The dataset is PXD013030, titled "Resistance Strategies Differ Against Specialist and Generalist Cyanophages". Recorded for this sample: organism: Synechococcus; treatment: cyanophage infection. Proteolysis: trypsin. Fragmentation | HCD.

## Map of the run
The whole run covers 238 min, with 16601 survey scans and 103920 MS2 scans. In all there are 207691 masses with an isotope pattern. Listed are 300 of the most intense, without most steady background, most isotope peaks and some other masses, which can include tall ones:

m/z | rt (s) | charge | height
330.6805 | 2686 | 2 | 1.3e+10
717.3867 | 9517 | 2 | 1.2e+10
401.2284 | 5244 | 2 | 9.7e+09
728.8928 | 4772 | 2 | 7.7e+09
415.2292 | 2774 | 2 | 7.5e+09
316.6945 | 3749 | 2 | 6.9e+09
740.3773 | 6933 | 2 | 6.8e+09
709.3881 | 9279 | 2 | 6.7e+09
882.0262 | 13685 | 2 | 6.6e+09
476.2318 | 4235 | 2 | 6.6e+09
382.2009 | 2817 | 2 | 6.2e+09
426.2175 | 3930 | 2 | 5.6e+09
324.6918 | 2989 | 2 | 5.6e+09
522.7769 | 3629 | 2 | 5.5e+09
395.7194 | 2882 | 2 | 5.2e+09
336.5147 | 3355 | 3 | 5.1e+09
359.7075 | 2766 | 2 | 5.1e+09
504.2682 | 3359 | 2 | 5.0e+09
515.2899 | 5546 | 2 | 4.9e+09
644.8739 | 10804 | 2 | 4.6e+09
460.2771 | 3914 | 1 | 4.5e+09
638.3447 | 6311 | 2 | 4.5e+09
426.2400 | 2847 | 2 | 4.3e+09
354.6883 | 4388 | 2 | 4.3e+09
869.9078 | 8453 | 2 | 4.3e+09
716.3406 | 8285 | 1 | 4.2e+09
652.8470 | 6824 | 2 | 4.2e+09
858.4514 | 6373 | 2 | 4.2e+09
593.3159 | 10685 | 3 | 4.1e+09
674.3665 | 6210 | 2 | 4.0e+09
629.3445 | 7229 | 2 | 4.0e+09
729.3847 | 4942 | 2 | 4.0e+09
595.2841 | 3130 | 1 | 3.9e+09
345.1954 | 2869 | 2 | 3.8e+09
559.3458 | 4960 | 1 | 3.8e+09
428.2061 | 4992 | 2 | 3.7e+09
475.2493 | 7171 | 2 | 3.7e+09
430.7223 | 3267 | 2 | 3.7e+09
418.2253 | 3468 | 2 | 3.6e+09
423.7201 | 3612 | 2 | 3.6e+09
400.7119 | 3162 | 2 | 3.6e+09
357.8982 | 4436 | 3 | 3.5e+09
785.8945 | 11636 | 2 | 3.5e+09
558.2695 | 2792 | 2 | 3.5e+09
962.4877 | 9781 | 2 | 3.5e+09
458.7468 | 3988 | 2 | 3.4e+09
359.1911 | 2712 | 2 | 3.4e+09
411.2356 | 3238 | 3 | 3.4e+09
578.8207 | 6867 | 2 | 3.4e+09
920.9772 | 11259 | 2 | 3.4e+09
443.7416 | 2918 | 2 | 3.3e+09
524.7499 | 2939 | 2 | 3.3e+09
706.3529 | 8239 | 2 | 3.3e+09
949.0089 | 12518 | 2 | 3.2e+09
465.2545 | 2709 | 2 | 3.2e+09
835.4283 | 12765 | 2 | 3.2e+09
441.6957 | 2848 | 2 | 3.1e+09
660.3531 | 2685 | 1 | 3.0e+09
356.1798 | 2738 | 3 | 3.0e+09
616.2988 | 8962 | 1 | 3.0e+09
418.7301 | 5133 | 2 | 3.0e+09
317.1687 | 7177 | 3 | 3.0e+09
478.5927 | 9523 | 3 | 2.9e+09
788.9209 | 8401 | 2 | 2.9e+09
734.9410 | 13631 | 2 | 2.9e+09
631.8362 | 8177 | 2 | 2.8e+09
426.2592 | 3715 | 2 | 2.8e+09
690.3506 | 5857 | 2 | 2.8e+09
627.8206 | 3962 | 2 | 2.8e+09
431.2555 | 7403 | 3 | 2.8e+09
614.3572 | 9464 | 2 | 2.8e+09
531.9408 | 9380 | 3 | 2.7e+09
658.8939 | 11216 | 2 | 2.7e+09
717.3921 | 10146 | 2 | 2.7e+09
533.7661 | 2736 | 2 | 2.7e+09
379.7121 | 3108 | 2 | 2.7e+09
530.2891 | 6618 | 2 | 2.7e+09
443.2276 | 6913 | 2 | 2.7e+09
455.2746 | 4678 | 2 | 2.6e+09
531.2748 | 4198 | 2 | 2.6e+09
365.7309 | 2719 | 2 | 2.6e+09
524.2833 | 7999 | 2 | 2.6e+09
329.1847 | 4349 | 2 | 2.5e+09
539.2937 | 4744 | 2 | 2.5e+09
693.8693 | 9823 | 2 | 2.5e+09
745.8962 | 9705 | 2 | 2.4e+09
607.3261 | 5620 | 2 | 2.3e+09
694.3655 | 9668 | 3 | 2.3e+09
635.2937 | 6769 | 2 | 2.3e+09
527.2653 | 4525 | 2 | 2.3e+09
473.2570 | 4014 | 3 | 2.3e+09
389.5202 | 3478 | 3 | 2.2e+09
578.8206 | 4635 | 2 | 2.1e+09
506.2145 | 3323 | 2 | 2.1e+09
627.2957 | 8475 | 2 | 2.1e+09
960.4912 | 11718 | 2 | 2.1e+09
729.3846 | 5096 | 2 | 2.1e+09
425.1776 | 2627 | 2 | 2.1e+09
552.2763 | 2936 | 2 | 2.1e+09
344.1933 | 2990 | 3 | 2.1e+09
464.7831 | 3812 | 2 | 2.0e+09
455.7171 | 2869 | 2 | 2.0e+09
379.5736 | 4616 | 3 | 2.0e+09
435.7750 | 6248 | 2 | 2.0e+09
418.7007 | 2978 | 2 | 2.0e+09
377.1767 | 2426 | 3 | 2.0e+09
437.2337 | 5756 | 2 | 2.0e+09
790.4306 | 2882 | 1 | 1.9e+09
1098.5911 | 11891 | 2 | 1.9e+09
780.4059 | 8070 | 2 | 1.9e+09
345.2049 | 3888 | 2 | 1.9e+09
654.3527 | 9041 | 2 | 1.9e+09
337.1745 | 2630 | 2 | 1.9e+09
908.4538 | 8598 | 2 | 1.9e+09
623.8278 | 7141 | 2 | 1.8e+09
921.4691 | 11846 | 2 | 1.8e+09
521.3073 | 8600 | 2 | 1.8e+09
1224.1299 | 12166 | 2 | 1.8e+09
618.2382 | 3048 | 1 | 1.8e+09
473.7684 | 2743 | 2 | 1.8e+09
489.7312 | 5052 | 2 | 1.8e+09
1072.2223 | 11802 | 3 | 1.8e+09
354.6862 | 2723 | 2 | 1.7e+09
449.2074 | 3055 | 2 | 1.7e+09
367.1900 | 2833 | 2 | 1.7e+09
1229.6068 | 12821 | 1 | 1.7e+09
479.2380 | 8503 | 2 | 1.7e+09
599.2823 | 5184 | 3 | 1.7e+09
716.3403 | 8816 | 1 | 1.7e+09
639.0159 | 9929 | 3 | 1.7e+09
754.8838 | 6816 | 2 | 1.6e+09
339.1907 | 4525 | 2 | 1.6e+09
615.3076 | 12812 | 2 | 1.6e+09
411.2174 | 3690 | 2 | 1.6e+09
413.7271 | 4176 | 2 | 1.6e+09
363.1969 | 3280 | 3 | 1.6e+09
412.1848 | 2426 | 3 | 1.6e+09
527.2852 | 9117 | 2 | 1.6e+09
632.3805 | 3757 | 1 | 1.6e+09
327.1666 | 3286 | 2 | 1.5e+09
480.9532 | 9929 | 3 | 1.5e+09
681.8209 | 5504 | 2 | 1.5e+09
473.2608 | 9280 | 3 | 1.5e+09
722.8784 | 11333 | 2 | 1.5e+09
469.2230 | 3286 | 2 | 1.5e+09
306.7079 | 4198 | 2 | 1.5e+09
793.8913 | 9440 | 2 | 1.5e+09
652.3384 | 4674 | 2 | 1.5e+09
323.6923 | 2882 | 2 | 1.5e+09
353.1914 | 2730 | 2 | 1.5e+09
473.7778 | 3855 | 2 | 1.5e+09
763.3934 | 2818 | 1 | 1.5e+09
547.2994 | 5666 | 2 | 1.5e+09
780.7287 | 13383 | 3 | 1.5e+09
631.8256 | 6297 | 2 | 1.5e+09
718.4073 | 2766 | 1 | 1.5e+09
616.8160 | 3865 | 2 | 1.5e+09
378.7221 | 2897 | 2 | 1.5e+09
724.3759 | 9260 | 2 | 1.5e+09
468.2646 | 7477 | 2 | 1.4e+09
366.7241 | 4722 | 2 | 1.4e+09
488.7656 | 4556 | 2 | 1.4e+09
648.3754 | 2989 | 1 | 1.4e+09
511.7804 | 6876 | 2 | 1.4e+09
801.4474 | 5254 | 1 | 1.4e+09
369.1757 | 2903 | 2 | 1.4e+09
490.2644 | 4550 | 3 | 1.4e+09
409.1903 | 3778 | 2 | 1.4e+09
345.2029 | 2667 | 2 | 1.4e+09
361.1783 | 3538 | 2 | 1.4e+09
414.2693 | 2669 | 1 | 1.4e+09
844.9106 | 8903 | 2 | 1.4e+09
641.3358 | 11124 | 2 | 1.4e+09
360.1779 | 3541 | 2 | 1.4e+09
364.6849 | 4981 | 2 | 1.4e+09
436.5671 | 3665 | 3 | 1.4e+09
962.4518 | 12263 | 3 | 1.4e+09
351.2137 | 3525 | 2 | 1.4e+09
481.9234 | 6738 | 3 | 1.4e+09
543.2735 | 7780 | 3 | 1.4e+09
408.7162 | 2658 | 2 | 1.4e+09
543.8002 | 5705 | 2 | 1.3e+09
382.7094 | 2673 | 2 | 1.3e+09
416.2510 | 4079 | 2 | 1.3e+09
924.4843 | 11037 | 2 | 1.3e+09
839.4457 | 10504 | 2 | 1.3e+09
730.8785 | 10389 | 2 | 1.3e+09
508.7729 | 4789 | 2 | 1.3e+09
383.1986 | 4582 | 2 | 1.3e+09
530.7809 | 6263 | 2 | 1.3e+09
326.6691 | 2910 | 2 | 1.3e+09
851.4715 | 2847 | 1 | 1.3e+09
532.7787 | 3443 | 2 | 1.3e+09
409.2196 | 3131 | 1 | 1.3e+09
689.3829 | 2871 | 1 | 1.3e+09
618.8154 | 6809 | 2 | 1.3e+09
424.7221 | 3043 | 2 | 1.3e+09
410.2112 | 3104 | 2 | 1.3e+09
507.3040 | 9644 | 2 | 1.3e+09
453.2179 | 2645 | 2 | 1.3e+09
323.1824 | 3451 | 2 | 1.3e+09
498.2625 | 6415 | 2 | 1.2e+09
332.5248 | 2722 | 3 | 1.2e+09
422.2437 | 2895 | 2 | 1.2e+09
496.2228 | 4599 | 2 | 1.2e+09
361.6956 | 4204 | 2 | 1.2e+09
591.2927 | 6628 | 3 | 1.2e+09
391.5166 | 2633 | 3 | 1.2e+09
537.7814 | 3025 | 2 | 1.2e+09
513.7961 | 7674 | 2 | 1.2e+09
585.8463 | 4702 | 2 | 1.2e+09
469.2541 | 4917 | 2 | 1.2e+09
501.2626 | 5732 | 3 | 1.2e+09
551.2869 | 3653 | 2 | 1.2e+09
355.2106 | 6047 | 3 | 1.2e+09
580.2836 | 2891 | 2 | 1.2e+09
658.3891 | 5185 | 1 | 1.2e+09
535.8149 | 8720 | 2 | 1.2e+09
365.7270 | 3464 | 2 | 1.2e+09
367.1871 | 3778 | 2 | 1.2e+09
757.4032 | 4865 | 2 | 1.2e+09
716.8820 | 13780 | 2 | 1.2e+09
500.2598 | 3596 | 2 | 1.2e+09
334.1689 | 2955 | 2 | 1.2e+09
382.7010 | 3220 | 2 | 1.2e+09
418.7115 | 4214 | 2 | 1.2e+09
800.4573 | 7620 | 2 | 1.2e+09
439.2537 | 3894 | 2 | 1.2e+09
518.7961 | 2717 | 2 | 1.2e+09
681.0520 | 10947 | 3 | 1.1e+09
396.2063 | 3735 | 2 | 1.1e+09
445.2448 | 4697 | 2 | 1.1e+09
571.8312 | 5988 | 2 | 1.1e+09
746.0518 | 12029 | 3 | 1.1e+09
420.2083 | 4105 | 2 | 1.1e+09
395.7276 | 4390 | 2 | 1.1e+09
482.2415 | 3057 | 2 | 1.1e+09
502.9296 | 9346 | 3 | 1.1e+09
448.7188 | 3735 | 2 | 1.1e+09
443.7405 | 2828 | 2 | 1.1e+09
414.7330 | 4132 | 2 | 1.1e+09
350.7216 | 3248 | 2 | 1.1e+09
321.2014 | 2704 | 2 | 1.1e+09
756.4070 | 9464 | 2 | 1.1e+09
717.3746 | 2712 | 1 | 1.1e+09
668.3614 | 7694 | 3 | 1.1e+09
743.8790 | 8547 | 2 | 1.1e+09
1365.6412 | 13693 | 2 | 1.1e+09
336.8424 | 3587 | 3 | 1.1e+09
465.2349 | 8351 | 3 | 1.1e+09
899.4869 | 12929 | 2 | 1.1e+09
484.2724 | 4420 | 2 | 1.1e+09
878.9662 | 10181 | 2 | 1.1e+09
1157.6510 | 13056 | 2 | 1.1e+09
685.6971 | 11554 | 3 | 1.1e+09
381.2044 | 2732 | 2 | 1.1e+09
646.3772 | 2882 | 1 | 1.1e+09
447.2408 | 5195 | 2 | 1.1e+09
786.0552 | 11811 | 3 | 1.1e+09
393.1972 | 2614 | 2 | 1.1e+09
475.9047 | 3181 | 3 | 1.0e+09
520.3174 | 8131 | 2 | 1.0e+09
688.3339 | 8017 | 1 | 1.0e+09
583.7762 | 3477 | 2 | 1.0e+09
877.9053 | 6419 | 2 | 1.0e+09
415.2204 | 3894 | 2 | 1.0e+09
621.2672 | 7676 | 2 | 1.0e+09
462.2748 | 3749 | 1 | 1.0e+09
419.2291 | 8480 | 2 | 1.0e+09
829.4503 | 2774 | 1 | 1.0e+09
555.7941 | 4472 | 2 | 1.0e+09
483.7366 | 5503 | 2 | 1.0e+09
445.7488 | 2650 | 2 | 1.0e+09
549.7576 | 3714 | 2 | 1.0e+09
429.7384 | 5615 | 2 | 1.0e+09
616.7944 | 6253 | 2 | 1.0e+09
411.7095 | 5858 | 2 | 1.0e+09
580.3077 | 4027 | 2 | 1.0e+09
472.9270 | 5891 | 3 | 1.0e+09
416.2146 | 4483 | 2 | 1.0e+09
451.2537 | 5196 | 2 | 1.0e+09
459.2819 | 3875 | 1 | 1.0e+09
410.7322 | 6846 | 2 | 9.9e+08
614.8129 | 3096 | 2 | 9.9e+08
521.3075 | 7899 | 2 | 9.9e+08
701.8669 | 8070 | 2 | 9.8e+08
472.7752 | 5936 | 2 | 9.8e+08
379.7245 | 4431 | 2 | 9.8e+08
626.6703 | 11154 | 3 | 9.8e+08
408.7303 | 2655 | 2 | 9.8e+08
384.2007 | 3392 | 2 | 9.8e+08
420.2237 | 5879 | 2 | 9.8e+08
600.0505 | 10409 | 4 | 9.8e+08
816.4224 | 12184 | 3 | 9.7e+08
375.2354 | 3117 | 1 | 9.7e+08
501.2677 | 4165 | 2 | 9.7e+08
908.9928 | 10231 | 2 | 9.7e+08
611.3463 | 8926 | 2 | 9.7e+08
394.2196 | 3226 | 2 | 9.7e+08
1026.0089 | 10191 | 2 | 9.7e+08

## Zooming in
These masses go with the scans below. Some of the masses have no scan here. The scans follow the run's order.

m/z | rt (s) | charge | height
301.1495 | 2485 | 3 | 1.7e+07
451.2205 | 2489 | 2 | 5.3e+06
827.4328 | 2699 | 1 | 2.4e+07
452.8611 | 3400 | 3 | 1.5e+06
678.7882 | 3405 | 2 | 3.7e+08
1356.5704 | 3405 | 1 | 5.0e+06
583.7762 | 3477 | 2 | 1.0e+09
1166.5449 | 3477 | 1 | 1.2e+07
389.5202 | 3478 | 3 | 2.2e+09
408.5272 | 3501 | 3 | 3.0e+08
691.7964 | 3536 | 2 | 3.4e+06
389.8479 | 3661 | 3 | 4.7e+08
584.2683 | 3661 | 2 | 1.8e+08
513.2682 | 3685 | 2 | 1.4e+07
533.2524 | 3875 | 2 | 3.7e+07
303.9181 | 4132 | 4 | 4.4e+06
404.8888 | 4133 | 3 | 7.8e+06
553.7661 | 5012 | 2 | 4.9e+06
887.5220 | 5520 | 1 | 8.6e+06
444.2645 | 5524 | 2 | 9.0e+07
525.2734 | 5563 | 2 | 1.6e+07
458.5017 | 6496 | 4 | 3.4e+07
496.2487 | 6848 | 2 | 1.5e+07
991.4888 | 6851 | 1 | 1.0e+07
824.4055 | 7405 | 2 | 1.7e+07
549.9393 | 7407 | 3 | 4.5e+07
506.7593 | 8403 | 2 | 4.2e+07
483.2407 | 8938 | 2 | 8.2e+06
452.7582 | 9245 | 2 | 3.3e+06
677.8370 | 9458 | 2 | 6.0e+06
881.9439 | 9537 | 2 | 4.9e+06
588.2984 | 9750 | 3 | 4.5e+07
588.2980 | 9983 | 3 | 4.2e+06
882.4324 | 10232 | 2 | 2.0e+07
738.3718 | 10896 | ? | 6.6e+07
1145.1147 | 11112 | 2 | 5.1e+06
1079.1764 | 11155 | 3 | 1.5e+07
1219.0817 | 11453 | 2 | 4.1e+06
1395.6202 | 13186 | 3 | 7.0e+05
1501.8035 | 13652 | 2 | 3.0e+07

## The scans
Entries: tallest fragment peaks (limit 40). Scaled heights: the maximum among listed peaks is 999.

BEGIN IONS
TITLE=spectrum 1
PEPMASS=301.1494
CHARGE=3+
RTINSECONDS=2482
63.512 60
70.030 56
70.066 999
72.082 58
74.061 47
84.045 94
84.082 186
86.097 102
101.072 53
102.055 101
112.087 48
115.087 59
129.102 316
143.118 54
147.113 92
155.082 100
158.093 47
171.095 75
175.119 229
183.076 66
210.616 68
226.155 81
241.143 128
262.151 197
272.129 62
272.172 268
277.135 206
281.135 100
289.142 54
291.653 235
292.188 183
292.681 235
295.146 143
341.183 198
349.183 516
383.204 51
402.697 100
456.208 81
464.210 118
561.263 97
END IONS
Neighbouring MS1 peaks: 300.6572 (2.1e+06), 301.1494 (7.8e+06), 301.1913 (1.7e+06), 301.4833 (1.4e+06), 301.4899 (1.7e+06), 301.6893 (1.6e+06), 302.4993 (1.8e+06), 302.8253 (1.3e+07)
Possible peptides:
  PKDPDSSR 99%
Peak annotations: {"70.066": "Imm-P", "84.082": "Imm-K-NH3", "112.087": "Imm-R-NH3", "158.093": "y1-NH3", "171.095": "b3++", "175.119": "y1", "210.616": "b4-H2O++", "226.155": "b2", "262.151": "y2", "272.129": "y5-H2O++", "277.135": "b5++", "281.135": "y5++", "295.146": "precursor-H2O+++", "341.183": "b3", "349.183": "y3", "402.697": "y7++", "456.208": "internal-KDPD", "464.210": "y4", "561.263": "y5"}

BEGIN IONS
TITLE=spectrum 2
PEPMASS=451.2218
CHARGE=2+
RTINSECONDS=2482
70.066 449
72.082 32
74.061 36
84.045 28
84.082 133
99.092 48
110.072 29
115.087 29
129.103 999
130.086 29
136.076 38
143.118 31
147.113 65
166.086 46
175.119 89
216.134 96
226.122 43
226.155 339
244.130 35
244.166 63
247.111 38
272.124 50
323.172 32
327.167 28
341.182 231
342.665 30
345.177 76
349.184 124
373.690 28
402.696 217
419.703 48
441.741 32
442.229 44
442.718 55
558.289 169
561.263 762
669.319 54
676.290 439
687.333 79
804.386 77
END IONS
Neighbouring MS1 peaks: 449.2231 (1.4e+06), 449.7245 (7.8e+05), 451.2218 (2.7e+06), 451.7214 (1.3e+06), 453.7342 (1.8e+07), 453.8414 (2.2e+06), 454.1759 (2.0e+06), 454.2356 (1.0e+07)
Same neutral mass as scan 1, in a different charge state and at about the same time. Shared peaks include scan 1's b2, b3, y1, y3, y5 and y7++.
Possible peptides:
  PKDPDSSR 99%
Peak annotations: {"70.066": "Imm-P", "84.082": "Imm-K-NH3", "175.119": "y1", "216.134": "internal-KD-CO", "226.155": "b2", "244.130": "internal-KD", "323.172": "b3-H2O", "341.182": "b3", "349.184": "y3", "402.696": "y7++", "561.263": "y5", "676.290": "y6", "804.386": "y7"}

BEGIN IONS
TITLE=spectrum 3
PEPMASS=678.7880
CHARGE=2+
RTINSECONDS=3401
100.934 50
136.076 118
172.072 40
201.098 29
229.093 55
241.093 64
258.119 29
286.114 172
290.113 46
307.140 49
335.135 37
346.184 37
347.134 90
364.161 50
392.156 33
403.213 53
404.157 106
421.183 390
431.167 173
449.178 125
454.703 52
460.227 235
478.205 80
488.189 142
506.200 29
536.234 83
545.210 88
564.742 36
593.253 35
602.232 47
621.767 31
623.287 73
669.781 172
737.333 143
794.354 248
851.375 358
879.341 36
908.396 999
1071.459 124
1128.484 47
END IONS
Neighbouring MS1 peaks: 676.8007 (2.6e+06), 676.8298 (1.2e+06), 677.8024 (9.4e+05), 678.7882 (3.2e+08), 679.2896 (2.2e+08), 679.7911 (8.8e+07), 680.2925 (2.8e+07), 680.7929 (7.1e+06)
Possible peptides:
  GGGGGYGGGGGYGGGGGR 99%
Peak annotations: {"136.076": "Imm-Y", "172.072": "b3", "201.098": "a4", "229.093": "b4", "258.119": "a5", "286.114": "b5", "335.135": "internal-GGGY", "346.184": "y4", "421.183": "a6", "431.167": "b6-H2O", "449.178": "b6", "454.703": "y12++", "460.227": "y6", "478.205": "a7", "488.189": "b7-H2O", "506.200": "b7", "536.234": "y13++", "545.210": "b8-H2O", "564.742": "y14++", "593.253": "y15++", "602.232": "b9-H2O", "621.767": "y16++", "623.287": "y7", "669.781": "precursor-H2O++", "737.333": "y9", "794.354": "y10", "851.375": "y11", "879.341": "b12-H2O", "908.396": "y12", "1071.459": "y13", "1128.484": "y14"}

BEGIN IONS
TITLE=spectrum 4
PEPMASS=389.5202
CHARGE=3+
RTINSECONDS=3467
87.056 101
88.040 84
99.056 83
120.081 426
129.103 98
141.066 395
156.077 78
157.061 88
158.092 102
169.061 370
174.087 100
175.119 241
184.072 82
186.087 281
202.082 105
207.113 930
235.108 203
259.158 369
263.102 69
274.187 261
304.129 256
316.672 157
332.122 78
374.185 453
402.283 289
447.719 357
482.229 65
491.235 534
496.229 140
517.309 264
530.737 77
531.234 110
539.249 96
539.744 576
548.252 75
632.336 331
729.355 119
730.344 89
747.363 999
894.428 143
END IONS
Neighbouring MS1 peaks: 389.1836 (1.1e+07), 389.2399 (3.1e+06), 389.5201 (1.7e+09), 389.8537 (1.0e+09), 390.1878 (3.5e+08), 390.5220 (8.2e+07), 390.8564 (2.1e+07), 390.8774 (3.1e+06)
Possible peptides:
  ANSFDDDKVR 99%
Peak annotations: {"87.056": "Imm-N", "88.040": "Imm-D", "120.081": "Imm-F", "158.092": "a2", "169.061": "b2-NH3", "174.087": "internal-NS-CO", "175.119": "y1", "184.072": "internal-NS-H2O", "186.087": "b2", "202.082": "internal-NS", "207.113": "internal-SF-CO", "235.108": "internal-SF", "259.158": "y4++", "263.102": "internal-FD", "274.187": "y2", "316.672": "y5++", "374.185": "y6++", "402.283": "y3", "447.719": "y7++", "482.229": "y8-H2O++", "491.235": "y8++", "517.309": "y4", "539.249": "y9-H2O++", "539.744": "y9-NH3++", "548.252": "y9++", "632.336": "y5", "729.355": "y6-H2O", "747.363": "y6", "894.428": "y7"}

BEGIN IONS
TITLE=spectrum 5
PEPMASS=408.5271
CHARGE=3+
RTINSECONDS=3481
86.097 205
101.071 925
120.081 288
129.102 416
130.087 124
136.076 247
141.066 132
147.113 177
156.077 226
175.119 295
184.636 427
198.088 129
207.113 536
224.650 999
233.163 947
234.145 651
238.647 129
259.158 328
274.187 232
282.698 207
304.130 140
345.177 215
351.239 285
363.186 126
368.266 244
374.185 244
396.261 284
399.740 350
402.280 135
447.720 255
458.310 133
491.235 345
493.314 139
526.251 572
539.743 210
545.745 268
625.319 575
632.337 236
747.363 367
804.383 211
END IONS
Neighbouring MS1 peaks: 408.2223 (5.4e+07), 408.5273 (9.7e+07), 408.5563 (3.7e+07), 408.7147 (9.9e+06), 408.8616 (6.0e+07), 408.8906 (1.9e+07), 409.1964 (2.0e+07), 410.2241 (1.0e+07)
Possible peptides: unknown

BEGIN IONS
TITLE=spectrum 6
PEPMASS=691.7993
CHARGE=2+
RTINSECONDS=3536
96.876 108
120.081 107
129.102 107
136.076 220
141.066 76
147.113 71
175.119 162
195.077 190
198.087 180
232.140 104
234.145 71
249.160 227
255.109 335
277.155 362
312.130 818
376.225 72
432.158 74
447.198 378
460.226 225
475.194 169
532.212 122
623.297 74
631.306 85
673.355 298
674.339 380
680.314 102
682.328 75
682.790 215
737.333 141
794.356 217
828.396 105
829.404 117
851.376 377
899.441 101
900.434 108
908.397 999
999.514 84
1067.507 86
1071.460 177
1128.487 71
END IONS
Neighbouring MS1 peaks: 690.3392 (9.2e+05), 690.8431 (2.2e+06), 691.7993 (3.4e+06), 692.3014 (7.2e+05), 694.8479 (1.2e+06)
Against scan 3, this peptide measures about 26.02 Da heavier. The peaks in common include that scan's y6, y9, y10, y11, y12, y13 and y14. Moved by the same mass: that scan's b3 to 198.087, b4 to 255.109, b5 to 312.130, b6 to 475.194, b7 to 532.212.
Possible peptides:
  (+26)-GGGGGYGGGGGYGGGGGR 90%
Peak annotations: {"136.076": "Imm-Y", "141.066": "b2", "175.119": "y1", "198.087": "b3", "232.140": "y2", "255.109": "b4", "312.130": "b5", "447.198": "a6", "460.226": "y6", "475.194": "b6", "532.212": "b7", "680.314": "y8", "682.790": "precursor-H2O++", "737.333": "y9", "794.356": "y10", "851.376": "y11", "908.397": "y12", "1071.460": "y13", "1128.487": "y14"}

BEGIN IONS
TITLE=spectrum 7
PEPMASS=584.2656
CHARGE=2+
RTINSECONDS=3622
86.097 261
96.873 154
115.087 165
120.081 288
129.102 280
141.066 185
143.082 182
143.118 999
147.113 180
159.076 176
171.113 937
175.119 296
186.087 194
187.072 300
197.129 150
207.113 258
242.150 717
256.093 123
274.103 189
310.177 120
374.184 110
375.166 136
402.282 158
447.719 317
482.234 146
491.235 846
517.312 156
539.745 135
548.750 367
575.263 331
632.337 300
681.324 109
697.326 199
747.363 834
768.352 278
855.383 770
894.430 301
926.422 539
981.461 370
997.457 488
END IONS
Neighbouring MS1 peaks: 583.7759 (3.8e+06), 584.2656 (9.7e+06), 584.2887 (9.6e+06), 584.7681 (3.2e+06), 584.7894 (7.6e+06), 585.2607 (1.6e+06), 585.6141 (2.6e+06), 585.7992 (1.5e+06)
Against scan 4, this peptide measures about 0.98 Da heavier. Shared peaks include scan 4's y3, y4, y5, y6, y6++, y7, y7++ and y8++. Moved by the same mass, divided by the ion's charge: scan 4's b2 to 187.072, y9++ to 548.750.
Possible peptides:
  AN(deam)SFDDDKVR 99%
Peak annotations: {"120.081": "Imm-F", "159.076": "a2", "175.119": "y1", "187.072": "b2", "256.093": "b3-H2O", "274.103": "b3", "374.184": "y6++", "402.282": "y3", "447.719": "y7++", "482.234": "y8-H2O++", "491.235": "y8++", "517.312": "y4", "539.745": "y9-H2O++", "548.750": "y9++", "575.263": "precursor-H2O++", "632.337": "y5", "747.363": "y6", "894.430": "y7", "981.461": "y8"}

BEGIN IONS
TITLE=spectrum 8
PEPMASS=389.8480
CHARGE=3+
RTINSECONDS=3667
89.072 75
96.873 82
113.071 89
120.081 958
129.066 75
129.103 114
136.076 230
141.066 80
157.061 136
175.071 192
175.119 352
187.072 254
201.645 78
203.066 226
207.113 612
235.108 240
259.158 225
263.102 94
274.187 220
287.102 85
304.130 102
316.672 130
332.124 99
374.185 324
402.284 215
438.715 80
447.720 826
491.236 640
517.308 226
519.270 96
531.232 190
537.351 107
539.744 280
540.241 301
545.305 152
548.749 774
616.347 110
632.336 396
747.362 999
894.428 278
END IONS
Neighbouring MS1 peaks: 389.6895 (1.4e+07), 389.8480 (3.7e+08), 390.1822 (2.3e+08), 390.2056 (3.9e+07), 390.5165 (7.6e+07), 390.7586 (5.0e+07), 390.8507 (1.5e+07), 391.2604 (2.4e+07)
The same neutral mass as scan 7, in a different charge state. Recurring here: that scan's y4, y5, y6, y6++, y7, y7++, y8++ and y9++.
Possible peptides:
  AN(deam)SFDDDKVR 99%
Peak annotations: {"120.081": "Imm-F", "175.071": "internal-N(deam)S-CO", "175.119": "y1", "187.072": "b2", "201.645": "y3++", "203.066": "internal-N(deam)S", "207.113": "internal-SF-CO", "235.108": "internal-SF", "259.158": "y4++", "263.102": "internal-FD", "274.187": "y2", "316.672": "y5++", "374.185": "y6++", "402.284": "y3", "438.715": "y7-H2O++", "447.720": "y7++", "491.236": "y8++", "517.308": "y4", "539.744": "y9-H2O++", "540.241": "y9-NH3++", "548.749": "y9++", "632.336": "y5", "747.362": "y6", "894.428": "y7"}

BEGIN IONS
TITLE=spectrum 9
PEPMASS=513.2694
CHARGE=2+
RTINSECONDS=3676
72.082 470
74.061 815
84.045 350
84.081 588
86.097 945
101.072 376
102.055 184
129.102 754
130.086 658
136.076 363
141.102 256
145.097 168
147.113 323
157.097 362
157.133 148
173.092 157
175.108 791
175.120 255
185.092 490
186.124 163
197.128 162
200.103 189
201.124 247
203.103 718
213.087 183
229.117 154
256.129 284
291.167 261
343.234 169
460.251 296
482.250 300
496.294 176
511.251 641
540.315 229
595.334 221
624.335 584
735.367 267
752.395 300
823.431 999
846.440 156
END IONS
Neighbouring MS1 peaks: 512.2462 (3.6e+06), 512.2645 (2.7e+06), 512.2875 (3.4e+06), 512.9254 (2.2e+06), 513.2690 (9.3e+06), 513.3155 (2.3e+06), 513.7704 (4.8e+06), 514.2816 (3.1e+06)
Possible peptides:
  TTAQIGYGSK 99%
Peak annotations: {"74.061": "a1", "84.045": "Imm-Q-NH3", "84.081": "Imm-K-NH3", "86.097": "Imm-L/I", "101.072": "Imm-Q", "129.102": "y1-H2O", "130.086": "y1-NH3", "136.076": "Imm-Y", "145.097": "internal-TA-CO", "147.113": "y1", "173.092": "internal-TA", "175.108": "a2", "185.092": "b2-H2O", "200.103": "internal-AQ", "203.103": "b2", "256.129": "y5++", "291.167": "y3", "511.251": "y5", "624.335": "y6", "735.367": "b7", "752.395": "y7", "823.431": "y8"}

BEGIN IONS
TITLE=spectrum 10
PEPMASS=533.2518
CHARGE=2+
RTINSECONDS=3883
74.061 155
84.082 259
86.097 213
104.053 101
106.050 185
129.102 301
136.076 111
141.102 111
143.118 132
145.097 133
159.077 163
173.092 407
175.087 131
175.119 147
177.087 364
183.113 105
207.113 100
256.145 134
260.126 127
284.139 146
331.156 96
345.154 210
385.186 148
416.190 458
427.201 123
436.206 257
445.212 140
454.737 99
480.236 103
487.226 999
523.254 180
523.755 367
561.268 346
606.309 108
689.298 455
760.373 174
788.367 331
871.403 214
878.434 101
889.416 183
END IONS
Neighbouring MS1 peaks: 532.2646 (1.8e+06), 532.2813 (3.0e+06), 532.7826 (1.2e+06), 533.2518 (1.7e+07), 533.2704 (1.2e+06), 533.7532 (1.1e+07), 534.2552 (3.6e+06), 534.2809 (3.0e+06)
Possible peptides:
  GRSDAW(ox)VTAS 90%
Peak annotations: {"74.061": "Imm-T", "106.050": "y1", "145.097": "internal-TA-CO", "159.077": "y2-H2O", "173.092": "internal-TA", "177.087": "y2", "260.126": "y3-H2O", "345.154": "b6++", "416.190": "b4", "436.206": "b8-H2O++", "445.212": "b8++", "487.226": "b5", "561.268": "y5-H2O", "689.298": "b6", "760.373": "a7", "788.367": "b7", "871.403": "b8-H2O", "889.416": "b8"}

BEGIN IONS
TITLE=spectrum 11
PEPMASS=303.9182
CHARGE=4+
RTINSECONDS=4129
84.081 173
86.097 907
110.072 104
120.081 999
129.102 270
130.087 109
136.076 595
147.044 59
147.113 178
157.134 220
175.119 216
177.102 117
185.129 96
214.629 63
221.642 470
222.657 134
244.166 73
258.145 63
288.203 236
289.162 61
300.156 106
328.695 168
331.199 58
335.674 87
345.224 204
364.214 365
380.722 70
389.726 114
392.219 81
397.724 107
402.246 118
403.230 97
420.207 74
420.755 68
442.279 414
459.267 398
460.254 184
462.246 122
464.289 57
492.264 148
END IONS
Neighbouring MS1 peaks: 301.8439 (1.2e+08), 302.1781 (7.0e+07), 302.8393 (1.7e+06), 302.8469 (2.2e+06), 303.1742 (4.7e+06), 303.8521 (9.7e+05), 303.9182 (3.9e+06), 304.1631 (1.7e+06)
Possible peptides:
  SDKVIAHWTR 99%
Peak annotations: {"84.081": "Imm-K-NH3", "86.097": "Imm-L/I", "110.072": "Imm-H", "175.119": "y1", "300.156": "y4++", "335.674": "y5++", "392.219": "y6++", "462.246": "y3"}

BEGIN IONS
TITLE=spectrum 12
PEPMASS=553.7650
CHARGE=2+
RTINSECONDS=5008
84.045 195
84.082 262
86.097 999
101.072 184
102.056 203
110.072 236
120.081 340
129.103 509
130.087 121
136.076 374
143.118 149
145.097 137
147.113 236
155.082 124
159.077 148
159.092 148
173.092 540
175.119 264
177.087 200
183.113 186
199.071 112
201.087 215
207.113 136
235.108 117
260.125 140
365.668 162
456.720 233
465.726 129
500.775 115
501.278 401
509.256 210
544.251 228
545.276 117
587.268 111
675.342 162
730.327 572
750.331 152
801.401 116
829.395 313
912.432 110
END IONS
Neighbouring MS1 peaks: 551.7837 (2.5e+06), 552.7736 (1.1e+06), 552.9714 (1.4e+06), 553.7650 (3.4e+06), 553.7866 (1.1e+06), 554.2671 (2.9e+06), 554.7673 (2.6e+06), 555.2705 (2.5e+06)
Possible peptides:
  (cam)-GRSDAWVTAS 25%
  GRSD(cam)AWVTAS 5%
Peak annotations (top candidate): {"159.077": "y2-H2O", "159.092": "Imm-W", "177.087": "y2", "260.125": "y3-H2O", "365.668": "b6++", "456.720": "b8-H2O++", "465.726": "b8++", "544.251": "b5", "545.276": "y5-H2O", "730.327": "b6", "801.401": "a7", "829.395": "b7", "912.432": "b8-H2O"}

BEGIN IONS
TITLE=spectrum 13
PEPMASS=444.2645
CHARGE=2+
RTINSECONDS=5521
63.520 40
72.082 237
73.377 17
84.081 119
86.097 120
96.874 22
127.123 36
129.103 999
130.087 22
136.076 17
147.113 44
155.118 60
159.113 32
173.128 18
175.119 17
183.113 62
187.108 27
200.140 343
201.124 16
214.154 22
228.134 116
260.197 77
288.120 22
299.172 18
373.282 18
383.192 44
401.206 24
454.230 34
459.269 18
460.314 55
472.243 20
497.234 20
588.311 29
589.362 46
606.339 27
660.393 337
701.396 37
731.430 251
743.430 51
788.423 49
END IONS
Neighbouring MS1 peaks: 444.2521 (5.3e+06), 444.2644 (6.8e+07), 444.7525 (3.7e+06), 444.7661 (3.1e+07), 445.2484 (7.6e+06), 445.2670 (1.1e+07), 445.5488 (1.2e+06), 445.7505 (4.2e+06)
Possible peptides:
  (cam)-VAAESILK 85%
Peak annotations: {"72.082": "Imm-V", "84.081": "Imm-K-NH3", "86.097": "Imm-L/I", "129.103": "a1", "130.087": "y1-NH3", "147.113": "y1", "173.128": "internal-SI-CO", "183.113": "internal-SI-H2O", "200.140": "a2", "201.124": "internal-SI", "228.134": "b2", "260.197": "y2", "288.120": "internal-AES", "299.172": "b3", "373.282": "y3", "401.206": "internal-AESI", "460.314": "y4", "497.234": "b5-H2O", "589.362": "y5", "660.393": "y6", "731.430": "y7"}

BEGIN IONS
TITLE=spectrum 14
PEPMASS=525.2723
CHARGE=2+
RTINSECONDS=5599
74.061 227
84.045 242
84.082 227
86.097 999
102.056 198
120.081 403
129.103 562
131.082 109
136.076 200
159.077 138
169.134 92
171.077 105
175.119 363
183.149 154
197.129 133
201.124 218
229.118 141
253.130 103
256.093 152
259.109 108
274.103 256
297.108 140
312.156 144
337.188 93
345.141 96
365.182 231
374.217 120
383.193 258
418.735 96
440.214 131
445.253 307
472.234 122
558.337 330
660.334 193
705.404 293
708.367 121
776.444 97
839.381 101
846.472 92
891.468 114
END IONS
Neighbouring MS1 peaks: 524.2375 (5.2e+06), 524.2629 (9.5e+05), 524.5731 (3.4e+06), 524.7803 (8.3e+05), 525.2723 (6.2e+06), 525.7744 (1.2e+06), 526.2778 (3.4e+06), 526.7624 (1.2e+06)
Possible peptides:
  ASDAFLAAQR 99%
Peak annotations: {"84.045": "Imm-Q-NH3", "86.097": "Imm-L/I", "120.081": "Imm-F", "131.082": "a2", "159.077": "b2", "175.119": "y1", "256.093": "b3-H2O", "274.103": "b3", "345.141": "b4", "374.217": "y3", "445.253": "y4", "558.337": "y5", "705.404": "y6", "776.444": "y7", "891.468": "y8"}

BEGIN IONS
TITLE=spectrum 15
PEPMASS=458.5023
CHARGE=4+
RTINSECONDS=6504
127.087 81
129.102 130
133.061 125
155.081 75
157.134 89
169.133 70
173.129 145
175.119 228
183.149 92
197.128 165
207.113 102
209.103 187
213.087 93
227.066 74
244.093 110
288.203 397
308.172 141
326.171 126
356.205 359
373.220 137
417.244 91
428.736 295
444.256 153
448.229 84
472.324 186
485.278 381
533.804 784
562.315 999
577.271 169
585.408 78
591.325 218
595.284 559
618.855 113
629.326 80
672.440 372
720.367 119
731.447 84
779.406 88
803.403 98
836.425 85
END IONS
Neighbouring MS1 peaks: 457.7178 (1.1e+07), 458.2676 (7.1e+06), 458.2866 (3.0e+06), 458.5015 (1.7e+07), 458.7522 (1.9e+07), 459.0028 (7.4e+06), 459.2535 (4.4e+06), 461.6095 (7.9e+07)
Possible peptides:
  AHVGTEIGPIARPDEIR 99%
Peak annotations: {"127.087": "internal-GP-CO", "155.081": "internal-GP", "175.119": "y1", "209.103": "b2", "213.087": "internal-PD", "288.203": "y2", "308.172": "b3", "356.205": "y9+++", "417.244": "y3", "428.736": "y7++", "448.229": "b5-H2O", "485.278": "y8++", "533.804": "y9++", "562.315": "y10++", "577.271": "b6-H2O", "595.284": "b6", "618.855": "y11++", "629.326": "y5"}

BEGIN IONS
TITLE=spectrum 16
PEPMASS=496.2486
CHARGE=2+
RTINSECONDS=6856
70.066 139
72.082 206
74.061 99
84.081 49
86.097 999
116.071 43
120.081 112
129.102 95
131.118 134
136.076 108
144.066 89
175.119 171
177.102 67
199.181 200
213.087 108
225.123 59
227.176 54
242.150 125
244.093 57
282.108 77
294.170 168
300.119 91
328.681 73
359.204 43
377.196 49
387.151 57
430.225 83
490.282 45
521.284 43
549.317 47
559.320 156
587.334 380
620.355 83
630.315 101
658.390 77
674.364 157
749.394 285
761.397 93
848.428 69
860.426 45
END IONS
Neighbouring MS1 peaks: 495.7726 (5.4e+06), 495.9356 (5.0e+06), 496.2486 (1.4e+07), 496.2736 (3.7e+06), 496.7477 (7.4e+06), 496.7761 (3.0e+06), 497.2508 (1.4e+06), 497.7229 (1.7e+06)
Possible peptides:
  (ac)-TSSSPLAMR 99%
Peak annotations: {"70.066": "Imm-P", "74.061": "Imm-T", "86.097": "Imm-L/I", "116.071": "a1", "144.066": "b1", "175.119": "y1", "213.087": "b2-H2O", "294.170": "y5++", "300.119": "b3-H2O", "328.681": "y6-H2O++", "377.196": "y3", "387.151": "b4-H2O", "490.282": "y4", "587.334": "y5", "674.364": "y6", "761.397": "y7", "848.428": "y8"}

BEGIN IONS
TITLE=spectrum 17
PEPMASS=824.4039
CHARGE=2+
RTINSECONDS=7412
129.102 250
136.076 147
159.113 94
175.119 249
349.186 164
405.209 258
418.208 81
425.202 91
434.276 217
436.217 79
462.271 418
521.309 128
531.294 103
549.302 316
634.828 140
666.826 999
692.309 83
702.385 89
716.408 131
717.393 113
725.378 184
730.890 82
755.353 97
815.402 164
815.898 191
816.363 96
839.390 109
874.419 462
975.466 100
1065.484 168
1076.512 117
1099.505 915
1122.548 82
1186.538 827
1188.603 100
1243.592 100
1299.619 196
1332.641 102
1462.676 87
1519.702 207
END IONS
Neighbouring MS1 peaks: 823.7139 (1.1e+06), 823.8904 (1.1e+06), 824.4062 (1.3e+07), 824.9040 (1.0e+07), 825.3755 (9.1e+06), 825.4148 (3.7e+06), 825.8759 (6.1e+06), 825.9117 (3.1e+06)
Possible peptides:
  KGYISPYFATDTER 99%
Peak annotations: {"136.076": "Imm-Y", "175.119": "y1", "349.186": "b3", "405.209": "y3", "434.276": "a4", "462.271": "b4", "521.309": "a5", "531.294": "b5-H2O", "549.302": "b5", "815.402": "precursor-H2O++", "815.898": "precursor-NH3++", "839.390": "y7", "1099.505": "y9", "1186.538": "y10", "1243.592": "b11", "1299.619": "y11", "1462.676": "y12", "1519.702": "y13"}

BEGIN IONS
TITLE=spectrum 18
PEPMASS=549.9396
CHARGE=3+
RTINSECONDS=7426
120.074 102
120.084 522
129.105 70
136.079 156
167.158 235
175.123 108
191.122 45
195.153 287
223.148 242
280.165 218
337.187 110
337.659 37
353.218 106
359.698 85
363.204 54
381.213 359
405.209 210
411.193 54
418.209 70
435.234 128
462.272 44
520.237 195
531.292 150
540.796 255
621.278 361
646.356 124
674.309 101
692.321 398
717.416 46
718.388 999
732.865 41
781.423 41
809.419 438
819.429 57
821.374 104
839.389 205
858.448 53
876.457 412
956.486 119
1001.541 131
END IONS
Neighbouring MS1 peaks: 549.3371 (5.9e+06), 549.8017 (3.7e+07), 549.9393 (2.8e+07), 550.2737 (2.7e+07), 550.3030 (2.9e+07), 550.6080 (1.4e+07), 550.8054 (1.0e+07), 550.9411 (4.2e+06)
Same neutral mass as scan 17, at another charge and at about the same time. Recurring here: that scan's b4, y3 and y7.
Possible peptides:
  KGYISPYFATDTER 99%
Peak annotations: {"337.659": "y6-H2O++", "405.209": "y3", "411.193": "y7-H2O++", "462.272": "b4", "520.237": "y4", "531.292": "b5-H2O", "621.278": "y5", "646.356": "b6", "674.309": "y6-H2O", "692.321": "y6", "781.423": "a7", "809.419": "b7", "821.374": "y7-H2O", "839.389": "y7", "956.486": "b8"}

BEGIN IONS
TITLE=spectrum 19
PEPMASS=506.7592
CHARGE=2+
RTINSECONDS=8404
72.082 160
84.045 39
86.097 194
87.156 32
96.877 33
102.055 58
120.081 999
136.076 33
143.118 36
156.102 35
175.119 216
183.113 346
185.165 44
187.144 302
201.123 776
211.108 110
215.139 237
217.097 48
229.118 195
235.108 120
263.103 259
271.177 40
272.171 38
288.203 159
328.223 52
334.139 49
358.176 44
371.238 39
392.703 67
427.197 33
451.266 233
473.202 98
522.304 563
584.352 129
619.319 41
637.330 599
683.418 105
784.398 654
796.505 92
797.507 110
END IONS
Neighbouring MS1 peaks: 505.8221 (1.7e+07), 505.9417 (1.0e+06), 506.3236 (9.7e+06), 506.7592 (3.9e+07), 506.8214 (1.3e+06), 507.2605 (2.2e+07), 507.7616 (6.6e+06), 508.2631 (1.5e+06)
Possible peptides:
  EVFDAYLR 99%
Peak annotations: {"72.082": "Imm-V", "84.045": "Imm-E-H2O", "86.097": "Imm-L/I", "102.055": "a1", "120.081": "Imm-F", "136.076": "Imm-Y", "175.119": "y1", "201.123": "a2", "211.108": "b2-H2O", "229.118": "b2", "235.108": "internal-AY", "263.103": "internal-FD", "271.177": "y2-NH3", "288.203": "y2", "334.139": "internal-FDA", "358.176": "b3-H2O", "392.703": "y6++", "451.266": "y3", "473.202": "b4-H2O", "522.304": "y4", "619.319": "y5-H2O", "637.330": "y5", "784.398": "y6"}
Probable co-eluting peptide: TLLVNVVPR (2+), giving b2 215.139, y2 272.171, b3 328.223, y3 371.238, y5 584.352, y6 683.418, y7 796.505

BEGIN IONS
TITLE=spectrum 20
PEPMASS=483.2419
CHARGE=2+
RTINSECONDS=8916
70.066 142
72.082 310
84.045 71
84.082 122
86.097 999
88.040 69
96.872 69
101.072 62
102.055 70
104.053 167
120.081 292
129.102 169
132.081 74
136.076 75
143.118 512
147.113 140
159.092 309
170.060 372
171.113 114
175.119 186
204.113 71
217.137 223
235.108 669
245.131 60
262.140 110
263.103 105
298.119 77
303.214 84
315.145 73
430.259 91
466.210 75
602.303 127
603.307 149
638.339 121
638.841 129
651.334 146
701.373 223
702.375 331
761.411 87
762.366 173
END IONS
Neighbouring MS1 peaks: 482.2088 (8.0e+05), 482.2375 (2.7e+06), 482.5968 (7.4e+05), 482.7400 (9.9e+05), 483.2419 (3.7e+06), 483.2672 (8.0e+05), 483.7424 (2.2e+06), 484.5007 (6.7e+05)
Possible peptides:
  WQLFEDK 95%
Peak annotations: {"84.045": "Imm-E-H2O", "84.082": "Imm-K-NH3", "86.097": "Imm-L/I", "88.040": "Imm-D", "101.072": "Imm-Q", "102.055": "Imm-E", "120.081": "Imm-F", "129.102": "y1-H2O", "147.113": "y1", "159.092": "Imm-W", "262.140": "y2", "298.119": "b2-NH3", "315.145": "b2", "651.334": "y5", "762.366": "y6-NH3"}

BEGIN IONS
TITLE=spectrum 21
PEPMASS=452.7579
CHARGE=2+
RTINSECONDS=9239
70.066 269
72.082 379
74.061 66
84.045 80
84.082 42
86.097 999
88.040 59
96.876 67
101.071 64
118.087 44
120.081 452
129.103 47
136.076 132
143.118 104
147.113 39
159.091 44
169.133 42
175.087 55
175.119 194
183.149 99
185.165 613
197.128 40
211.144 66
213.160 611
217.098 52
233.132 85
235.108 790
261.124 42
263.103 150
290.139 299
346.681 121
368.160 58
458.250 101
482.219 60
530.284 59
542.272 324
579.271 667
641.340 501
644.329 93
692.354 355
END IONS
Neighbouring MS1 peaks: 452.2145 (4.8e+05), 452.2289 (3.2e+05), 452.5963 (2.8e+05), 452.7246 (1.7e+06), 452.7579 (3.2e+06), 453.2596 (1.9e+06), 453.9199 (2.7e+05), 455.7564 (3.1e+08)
Possible peptides:
  LVLPFC(cam)R 95%
Peak annotations: {"70.066": "Imm-P", "72.082": "Imm-V", "86.097": "Imm-L/I", "120.081": "Imm-F", "175.119": "y1", "183.149": "internal-LP-CO", "185.165": "a2", "211.144": "internal-LP", "213.160": "b2", "290.139": "y4++", "346.681": "y5++", "482.219": "y3", "579.271": "y4", "692.354": "y5"}

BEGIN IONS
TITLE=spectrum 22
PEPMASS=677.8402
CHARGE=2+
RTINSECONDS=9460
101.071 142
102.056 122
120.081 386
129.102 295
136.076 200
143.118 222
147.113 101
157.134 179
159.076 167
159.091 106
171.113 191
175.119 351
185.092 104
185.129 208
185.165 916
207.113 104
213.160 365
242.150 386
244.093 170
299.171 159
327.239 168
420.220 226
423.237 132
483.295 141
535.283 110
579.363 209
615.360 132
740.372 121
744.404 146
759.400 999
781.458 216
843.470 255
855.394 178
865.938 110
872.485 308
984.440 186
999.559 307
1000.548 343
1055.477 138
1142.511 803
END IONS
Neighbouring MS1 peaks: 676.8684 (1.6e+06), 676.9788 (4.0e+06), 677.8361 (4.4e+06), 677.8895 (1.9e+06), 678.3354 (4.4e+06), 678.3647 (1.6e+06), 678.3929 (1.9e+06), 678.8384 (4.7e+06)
Possible peptides:
  LVSAEDW(diox)VFTR 90%
Peak annotations: {"102.056": "Imm-E", "120.081": "Imm-F", "159.091": "Imm-W", "175.119": "y1", "185.165": "a2", "213.160": "b2", "423.237": "y3", "740.372": "y5", "855.394": "y6", "984.440": "y7", "1055.477": "y8", "1142.511": "y9"}

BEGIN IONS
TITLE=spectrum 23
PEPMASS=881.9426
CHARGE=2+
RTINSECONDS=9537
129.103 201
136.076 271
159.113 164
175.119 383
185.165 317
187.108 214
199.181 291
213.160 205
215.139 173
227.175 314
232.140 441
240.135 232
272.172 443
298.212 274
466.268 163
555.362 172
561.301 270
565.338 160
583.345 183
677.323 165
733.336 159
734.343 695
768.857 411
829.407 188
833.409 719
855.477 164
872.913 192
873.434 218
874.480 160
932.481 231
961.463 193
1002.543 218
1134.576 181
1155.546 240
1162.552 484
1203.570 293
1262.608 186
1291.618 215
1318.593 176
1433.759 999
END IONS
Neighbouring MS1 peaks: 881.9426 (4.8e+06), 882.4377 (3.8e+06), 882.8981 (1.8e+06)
Possible peptides:
  LIAFYDDNHITIDGR 99%
Peak annotations: {"136.076": "Imm-Y", "175.119": "y1", "199.181": "a2", "227.175": "b2", "232.140": "y2", "298.212": "b3", "561.301": "y5", "733.336": "y12++", "768.857": "y13++", "873.434": "precursor-NH3++", "1155.546": "y10", "1318.593": "y11"}

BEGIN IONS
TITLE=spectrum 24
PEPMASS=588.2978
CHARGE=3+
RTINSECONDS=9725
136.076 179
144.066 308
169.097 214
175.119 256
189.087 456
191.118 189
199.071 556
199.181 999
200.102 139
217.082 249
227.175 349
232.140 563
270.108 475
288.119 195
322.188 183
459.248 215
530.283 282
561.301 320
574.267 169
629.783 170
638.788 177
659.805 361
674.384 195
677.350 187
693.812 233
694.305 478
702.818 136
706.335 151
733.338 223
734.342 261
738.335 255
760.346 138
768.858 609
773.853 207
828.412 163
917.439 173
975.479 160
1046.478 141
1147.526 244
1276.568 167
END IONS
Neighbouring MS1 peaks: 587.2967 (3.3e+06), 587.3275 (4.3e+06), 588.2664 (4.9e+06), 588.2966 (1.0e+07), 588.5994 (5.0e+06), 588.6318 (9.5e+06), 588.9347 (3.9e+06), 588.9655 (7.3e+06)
Same neutral mass as scan 23, in a different charge state, but 3 min later. The peaks in common include that scan's b2, y1, y2, y5, y12++ and y13++.
Possible peptides:
  LIAFYDDNHITIDGR 99%
Peak annotations: {"136.076": "Imm-Y", "175.119": "y1", "199.181": "a2", "227.175": "b2", "232.140": "y2", "561.301": "y5", "659.805": "y11++", "674.384": "y6", "733.338": "y12++", "760.346": "y13-NH3++", "768.858": "y13++"}

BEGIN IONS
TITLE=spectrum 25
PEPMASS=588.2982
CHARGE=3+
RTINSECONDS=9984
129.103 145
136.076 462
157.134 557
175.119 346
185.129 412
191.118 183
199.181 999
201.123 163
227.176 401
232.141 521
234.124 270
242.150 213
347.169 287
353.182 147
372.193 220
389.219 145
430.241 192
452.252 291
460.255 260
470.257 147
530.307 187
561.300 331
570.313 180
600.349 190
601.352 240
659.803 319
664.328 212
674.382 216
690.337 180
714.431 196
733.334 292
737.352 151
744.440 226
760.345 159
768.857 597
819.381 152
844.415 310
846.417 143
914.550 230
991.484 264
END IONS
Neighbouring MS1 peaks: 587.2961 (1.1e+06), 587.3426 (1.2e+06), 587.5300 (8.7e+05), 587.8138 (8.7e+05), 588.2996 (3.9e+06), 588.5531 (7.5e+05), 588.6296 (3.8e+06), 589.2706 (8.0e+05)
Same precursor as scan 24, but 4 min later. Recurring here: scan 24's b2, y1, y2, y5, y6, y11++, y12++ and y13++.
Possible peptides:
  LIAFYDDNHITIDGR 99%
Peak annotations: {"136.076": "Imm-Y", "157.134": "internal-IA-CO", "175.119": "y1", "185.129": "internal-IA", "199.181": "a2", "227.176": "b2", "232.141": "y2", "347.169": "y3", "460.255": "y4", "561.300": "y5", "659.803": "y11++", "674.382": "y6", "733.334": "y12++", "760.345": "y13-NH3++", "768.857": "y13++"}

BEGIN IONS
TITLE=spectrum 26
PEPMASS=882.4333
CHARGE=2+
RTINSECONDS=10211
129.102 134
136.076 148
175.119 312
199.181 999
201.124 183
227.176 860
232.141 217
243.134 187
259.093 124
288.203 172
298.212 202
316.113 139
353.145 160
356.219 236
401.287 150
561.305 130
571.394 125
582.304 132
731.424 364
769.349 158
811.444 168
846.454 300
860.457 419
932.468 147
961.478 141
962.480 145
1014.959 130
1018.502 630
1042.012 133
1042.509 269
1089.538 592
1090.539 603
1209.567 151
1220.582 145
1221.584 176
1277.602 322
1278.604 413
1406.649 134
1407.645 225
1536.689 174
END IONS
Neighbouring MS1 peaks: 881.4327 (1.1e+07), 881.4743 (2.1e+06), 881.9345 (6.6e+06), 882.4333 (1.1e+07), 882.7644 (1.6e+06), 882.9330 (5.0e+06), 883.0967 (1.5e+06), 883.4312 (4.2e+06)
Compared with scan 25, the neutral mass is about 0.98 Da heavier. Shared peaks include that scan's b2, y1, y2 and y5. Shifted by that mass, divided by the ion's charge: scan 25's y13++ to 769.349.
Possible peptides:
  LIAFYDDN(deam)HITIDGR 65%
Peak annotations: {"136.076": "Imm-Y", "175.119": "y1", "199.181": "a2", "227.176": "b2", "232.141": "y2", "298.212": "b3", "561.305": "y5", "769.349": "y13++", "811.444": "y7"}

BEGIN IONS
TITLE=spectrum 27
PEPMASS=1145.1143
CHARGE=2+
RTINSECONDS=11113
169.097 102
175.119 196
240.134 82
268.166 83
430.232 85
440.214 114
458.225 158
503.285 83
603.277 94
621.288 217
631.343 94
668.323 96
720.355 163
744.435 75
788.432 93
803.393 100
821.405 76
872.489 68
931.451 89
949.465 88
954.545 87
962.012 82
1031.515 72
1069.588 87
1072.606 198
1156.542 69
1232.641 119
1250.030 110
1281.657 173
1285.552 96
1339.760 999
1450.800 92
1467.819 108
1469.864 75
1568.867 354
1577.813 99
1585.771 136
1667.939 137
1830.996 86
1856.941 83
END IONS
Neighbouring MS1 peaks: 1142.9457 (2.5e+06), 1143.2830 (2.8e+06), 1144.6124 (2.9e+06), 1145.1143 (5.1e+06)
Possible peptides:
  AADSLYVTQPAVSLQIQNLEK via the M+1 peak 99%
Peak annotations: {"169.097": "internal-PA", "268.166": "internal-PAV", "430.232": "a5", "440.214": "b5-H2O", "458.225": "b5", "503.285": "y4", "603.277": "b6-H2O", "621.288": "b6", "631.343": "y5", "720.355": "b7", "803.393": "b8-H2O", "821.405": "b8", "872.489": "y7", "931.451": "b9-H2O", "949.465": "b9", "1072.606": "y9", "1339.760": "y12", "1450.800": "y13-NH3", "1467.819": "y13", "1568.867": "y14", "1667.939": "y15", "1830.996": "y16"}

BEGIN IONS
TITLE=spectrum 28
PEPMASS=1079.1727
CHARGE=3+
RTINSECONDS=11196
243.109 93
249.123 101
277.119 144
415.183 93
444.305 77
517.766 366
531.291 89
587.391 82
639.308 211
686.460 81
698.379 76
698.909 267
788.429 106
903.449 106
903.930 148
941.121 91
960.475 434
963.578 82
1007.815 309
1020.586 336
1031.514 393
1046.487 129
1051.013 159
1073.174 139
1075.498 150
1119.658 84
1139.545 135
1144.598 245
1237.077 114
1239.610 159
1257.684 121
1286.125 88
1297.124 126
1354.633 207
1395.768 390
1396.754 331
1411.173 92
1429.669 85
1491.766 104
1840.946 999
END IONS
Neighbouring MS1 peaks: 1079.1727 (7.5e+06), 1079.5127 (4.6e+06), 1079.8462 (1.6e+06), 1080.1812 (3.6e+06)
Possible peptides:
  VDAELDDSLKDIDAEITDQDGTTESDRLR 90%
Peak annotations: {"415.183": "b4", "444.305": "y3", "517.766": "y9++", "639.308": "y11++", "903.930": "y16++", "960.475": "y8-NH3", "1007.815": "y27+++", "1073.174": "precursor-H2O+++", "1075.498": "y19++", "1139.545": "y20++", "1239.610": "y22++", "1297.124": "y23++", "1354.633": "y24++", "1411.173": "y25++", "1429.669": "b13"}

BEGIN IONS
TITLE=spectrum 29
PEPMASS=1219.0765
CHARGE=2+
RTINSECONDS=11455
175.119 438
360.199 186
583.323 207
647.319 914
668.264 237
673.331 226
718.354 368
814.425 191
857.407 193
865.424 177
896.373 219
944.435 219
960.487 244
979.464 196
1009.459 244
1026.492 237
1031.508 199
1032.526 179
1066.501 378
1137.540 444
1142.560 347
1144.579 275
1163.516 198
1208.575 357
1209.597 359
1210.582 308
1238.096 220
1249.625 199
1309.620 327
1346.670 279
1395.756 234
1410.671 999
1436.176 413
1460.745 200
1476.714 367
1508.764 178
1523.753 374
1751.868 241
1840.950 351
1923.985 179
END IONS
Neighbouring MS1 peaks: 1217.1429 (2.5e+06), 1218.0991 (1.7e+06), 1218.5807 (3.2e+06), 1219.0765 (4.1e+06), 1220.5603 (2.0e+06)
Possible peptides:
  NDGVNNADLITTAASNFAPDM(ox)IR via the M+1 peak 95%
Peak annotations: {"175.119": "y1", "583.323": "y5-CH4SO", "647.319": "y5", "668.264": "b7-NH3", "718.354": "y6", "865.424": "y7", "896.373": "b9-NH3", "979.464": "y8", "1009.459": "b10-NH3", "1026.492": "b10", "1066.501": "y9", "1137.540": "y10", "1144.579": "y11-CH4SO", "1208.575": "y11", "1210.582": "b12-H2O", "1309.620": "y12", "1346.670": "y13-CH4SO", "1410.671": "y13", "1523.753": "y14", "1751.868": "y16"}

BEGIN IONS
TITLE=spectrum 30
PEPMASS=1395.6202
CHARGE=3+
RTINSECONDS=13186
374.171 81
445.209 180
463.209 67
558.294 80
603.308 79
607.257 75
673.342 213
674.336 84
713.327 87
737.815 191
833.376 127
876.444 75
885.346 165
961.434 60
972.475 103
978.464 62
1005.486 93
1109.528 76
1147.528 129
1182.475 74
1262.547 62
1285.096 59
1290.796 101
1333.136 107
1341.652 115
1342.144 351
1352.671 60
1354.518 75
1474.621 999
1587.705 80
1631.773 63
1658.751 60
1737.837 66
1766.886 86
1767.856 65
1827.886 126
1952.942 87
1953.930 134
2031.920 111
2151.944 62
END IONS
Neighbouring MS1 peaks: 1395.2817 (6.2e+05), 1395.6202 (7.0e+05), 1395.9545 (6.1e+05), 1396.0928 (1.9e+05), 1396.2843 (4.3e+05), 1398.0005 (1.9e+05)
Possible peptides:
  VC(cam)SM(ox)IYDPAEGDPDSGIVAGTPFEAIPDDWQC(cam)PIC(cam)GAR via the M+2 peak 90%
Peak annotations: {"374.171": "internal-PFE", "445.209": "internal-PFEA", "463.209": "y4", "558.294": "internal-PFEAI", "607.257": "b5", "673.342": "y6", "737.815": "y12++", "833.376": "y7", "885.346": "b7", "961.434": "y8", "1147.528": "y9", "1182.475": "b10", "1262.547": "y10", "1354.518": "b12", "1474.621": "y12", "1587.705": "y13", "1658.751": "y14", "2031.920": "y17", "2151.944": "b21"}

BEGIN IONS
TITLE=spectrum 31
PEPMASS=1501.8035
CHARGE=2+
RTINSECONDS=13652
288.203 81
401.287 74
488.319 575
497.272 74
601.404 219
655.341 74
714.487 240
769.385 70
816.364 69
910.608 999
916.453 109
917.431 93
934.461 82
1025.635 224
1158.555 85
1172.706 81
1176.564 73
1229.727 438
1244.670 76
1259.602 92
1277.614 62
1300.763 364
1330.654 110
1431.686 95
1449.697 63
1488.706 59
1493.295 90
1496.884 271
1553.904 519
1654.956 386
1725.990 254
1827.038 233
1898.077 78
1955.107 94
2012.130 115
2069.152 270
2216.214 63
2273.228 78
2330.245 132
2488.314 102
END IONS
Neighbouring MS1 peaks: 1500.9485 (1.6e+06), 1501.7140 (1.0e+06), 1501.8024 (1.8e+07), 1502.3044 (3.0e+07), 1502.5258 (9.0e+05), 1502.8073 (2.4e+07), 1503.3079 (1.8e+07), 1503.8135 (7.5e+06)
Possible peptides: no peptide assigned

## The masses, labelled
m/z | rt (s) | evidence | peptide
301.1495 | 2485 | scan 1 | PKDPDSSR
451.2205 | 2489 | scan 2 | PKDPDSSR
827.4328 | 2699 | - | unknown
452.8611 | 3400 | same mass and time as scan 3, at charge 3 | GGGGGYGGGGGYGGGGGR
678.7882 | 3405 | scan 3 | GGGGGYGGGGGYGGGGGR
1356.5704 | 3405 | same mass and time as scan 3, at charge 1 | GGGGGYGGGGGYGGGGGR
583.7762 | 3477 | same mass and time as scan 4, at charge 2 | ANSFDDDKVR
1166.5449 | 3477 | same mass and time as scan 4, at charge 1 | ANSFDDDKVR
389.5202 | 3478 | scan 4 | ANSFDDDKVR
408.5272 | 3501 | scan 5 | unknown
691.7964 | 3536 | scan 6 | (+26)-GGGGGYGGGGGYGGGGGR
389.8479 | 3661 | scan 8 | AN(deam)SFDDDKVR
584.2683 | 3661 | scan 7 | AN(deam)SFDDDKVR
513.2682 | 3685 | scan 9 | TTAQIGYGSK
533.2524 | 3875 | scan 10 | GRSDAW(ox)VTAS
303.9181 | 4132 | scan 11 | SDKVIAHWTR
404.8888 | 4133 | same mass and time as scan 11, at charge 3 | SDKVIAHWTR
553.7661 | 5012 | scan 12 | (cam)-GRSDAWVTAS (only a guess)
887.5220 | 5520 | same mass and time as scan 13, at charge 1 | (cam)-VAAESILK
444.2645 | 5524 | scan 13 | (cam)-VAAESILK
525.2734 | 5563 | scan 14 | ASDAFLAAQR
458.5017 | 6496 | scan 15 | AHVGTEIGPIARPDEIR
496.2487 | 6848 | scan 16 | (ac)-TSSSPLAMR
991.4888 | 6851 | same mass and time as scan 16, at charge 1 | (ac)-TSSSPLAMR
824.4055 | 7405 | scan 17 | KGYISPYFATDTER
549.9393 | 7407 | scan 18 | KGYISPYFATDTER
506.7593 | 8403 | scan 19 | EVFDAYLR
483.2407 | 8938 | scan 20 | WQLFEDK
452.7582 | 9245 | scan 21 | LVLPFC(cam)R
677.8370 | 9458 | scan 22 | LVSAEDW(diox)VFTR
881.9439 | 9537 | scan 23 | LIAFYDDNHITIDGR
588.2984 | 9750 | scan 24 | LIAFYDDNHITIDGR
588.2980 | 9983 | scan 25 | LIAFYDDNHITIDGR
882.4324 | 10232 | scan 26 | LIAFYDDN(deam)HITIDGR (uncertain)
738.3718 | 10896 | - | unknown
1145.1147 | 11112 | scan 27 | AADSLYVTQPAVSLQIQNLEK via the M+1 peak
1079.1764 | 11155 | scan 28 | VDAELDDSLKDIDAEITDQDGTTESDRLR
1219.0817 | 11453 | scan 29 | NDGVNNADLITTAASNFAPDM(ox)IR via the M+1 peak
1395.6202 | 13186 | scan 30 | VC(cam)SM(ox)IYDPAEGDPDSGIVAGTPFEAIPDDWQC(cam)PIC(cam)GAR via the M+2 peak
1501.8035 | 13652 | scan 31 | unknown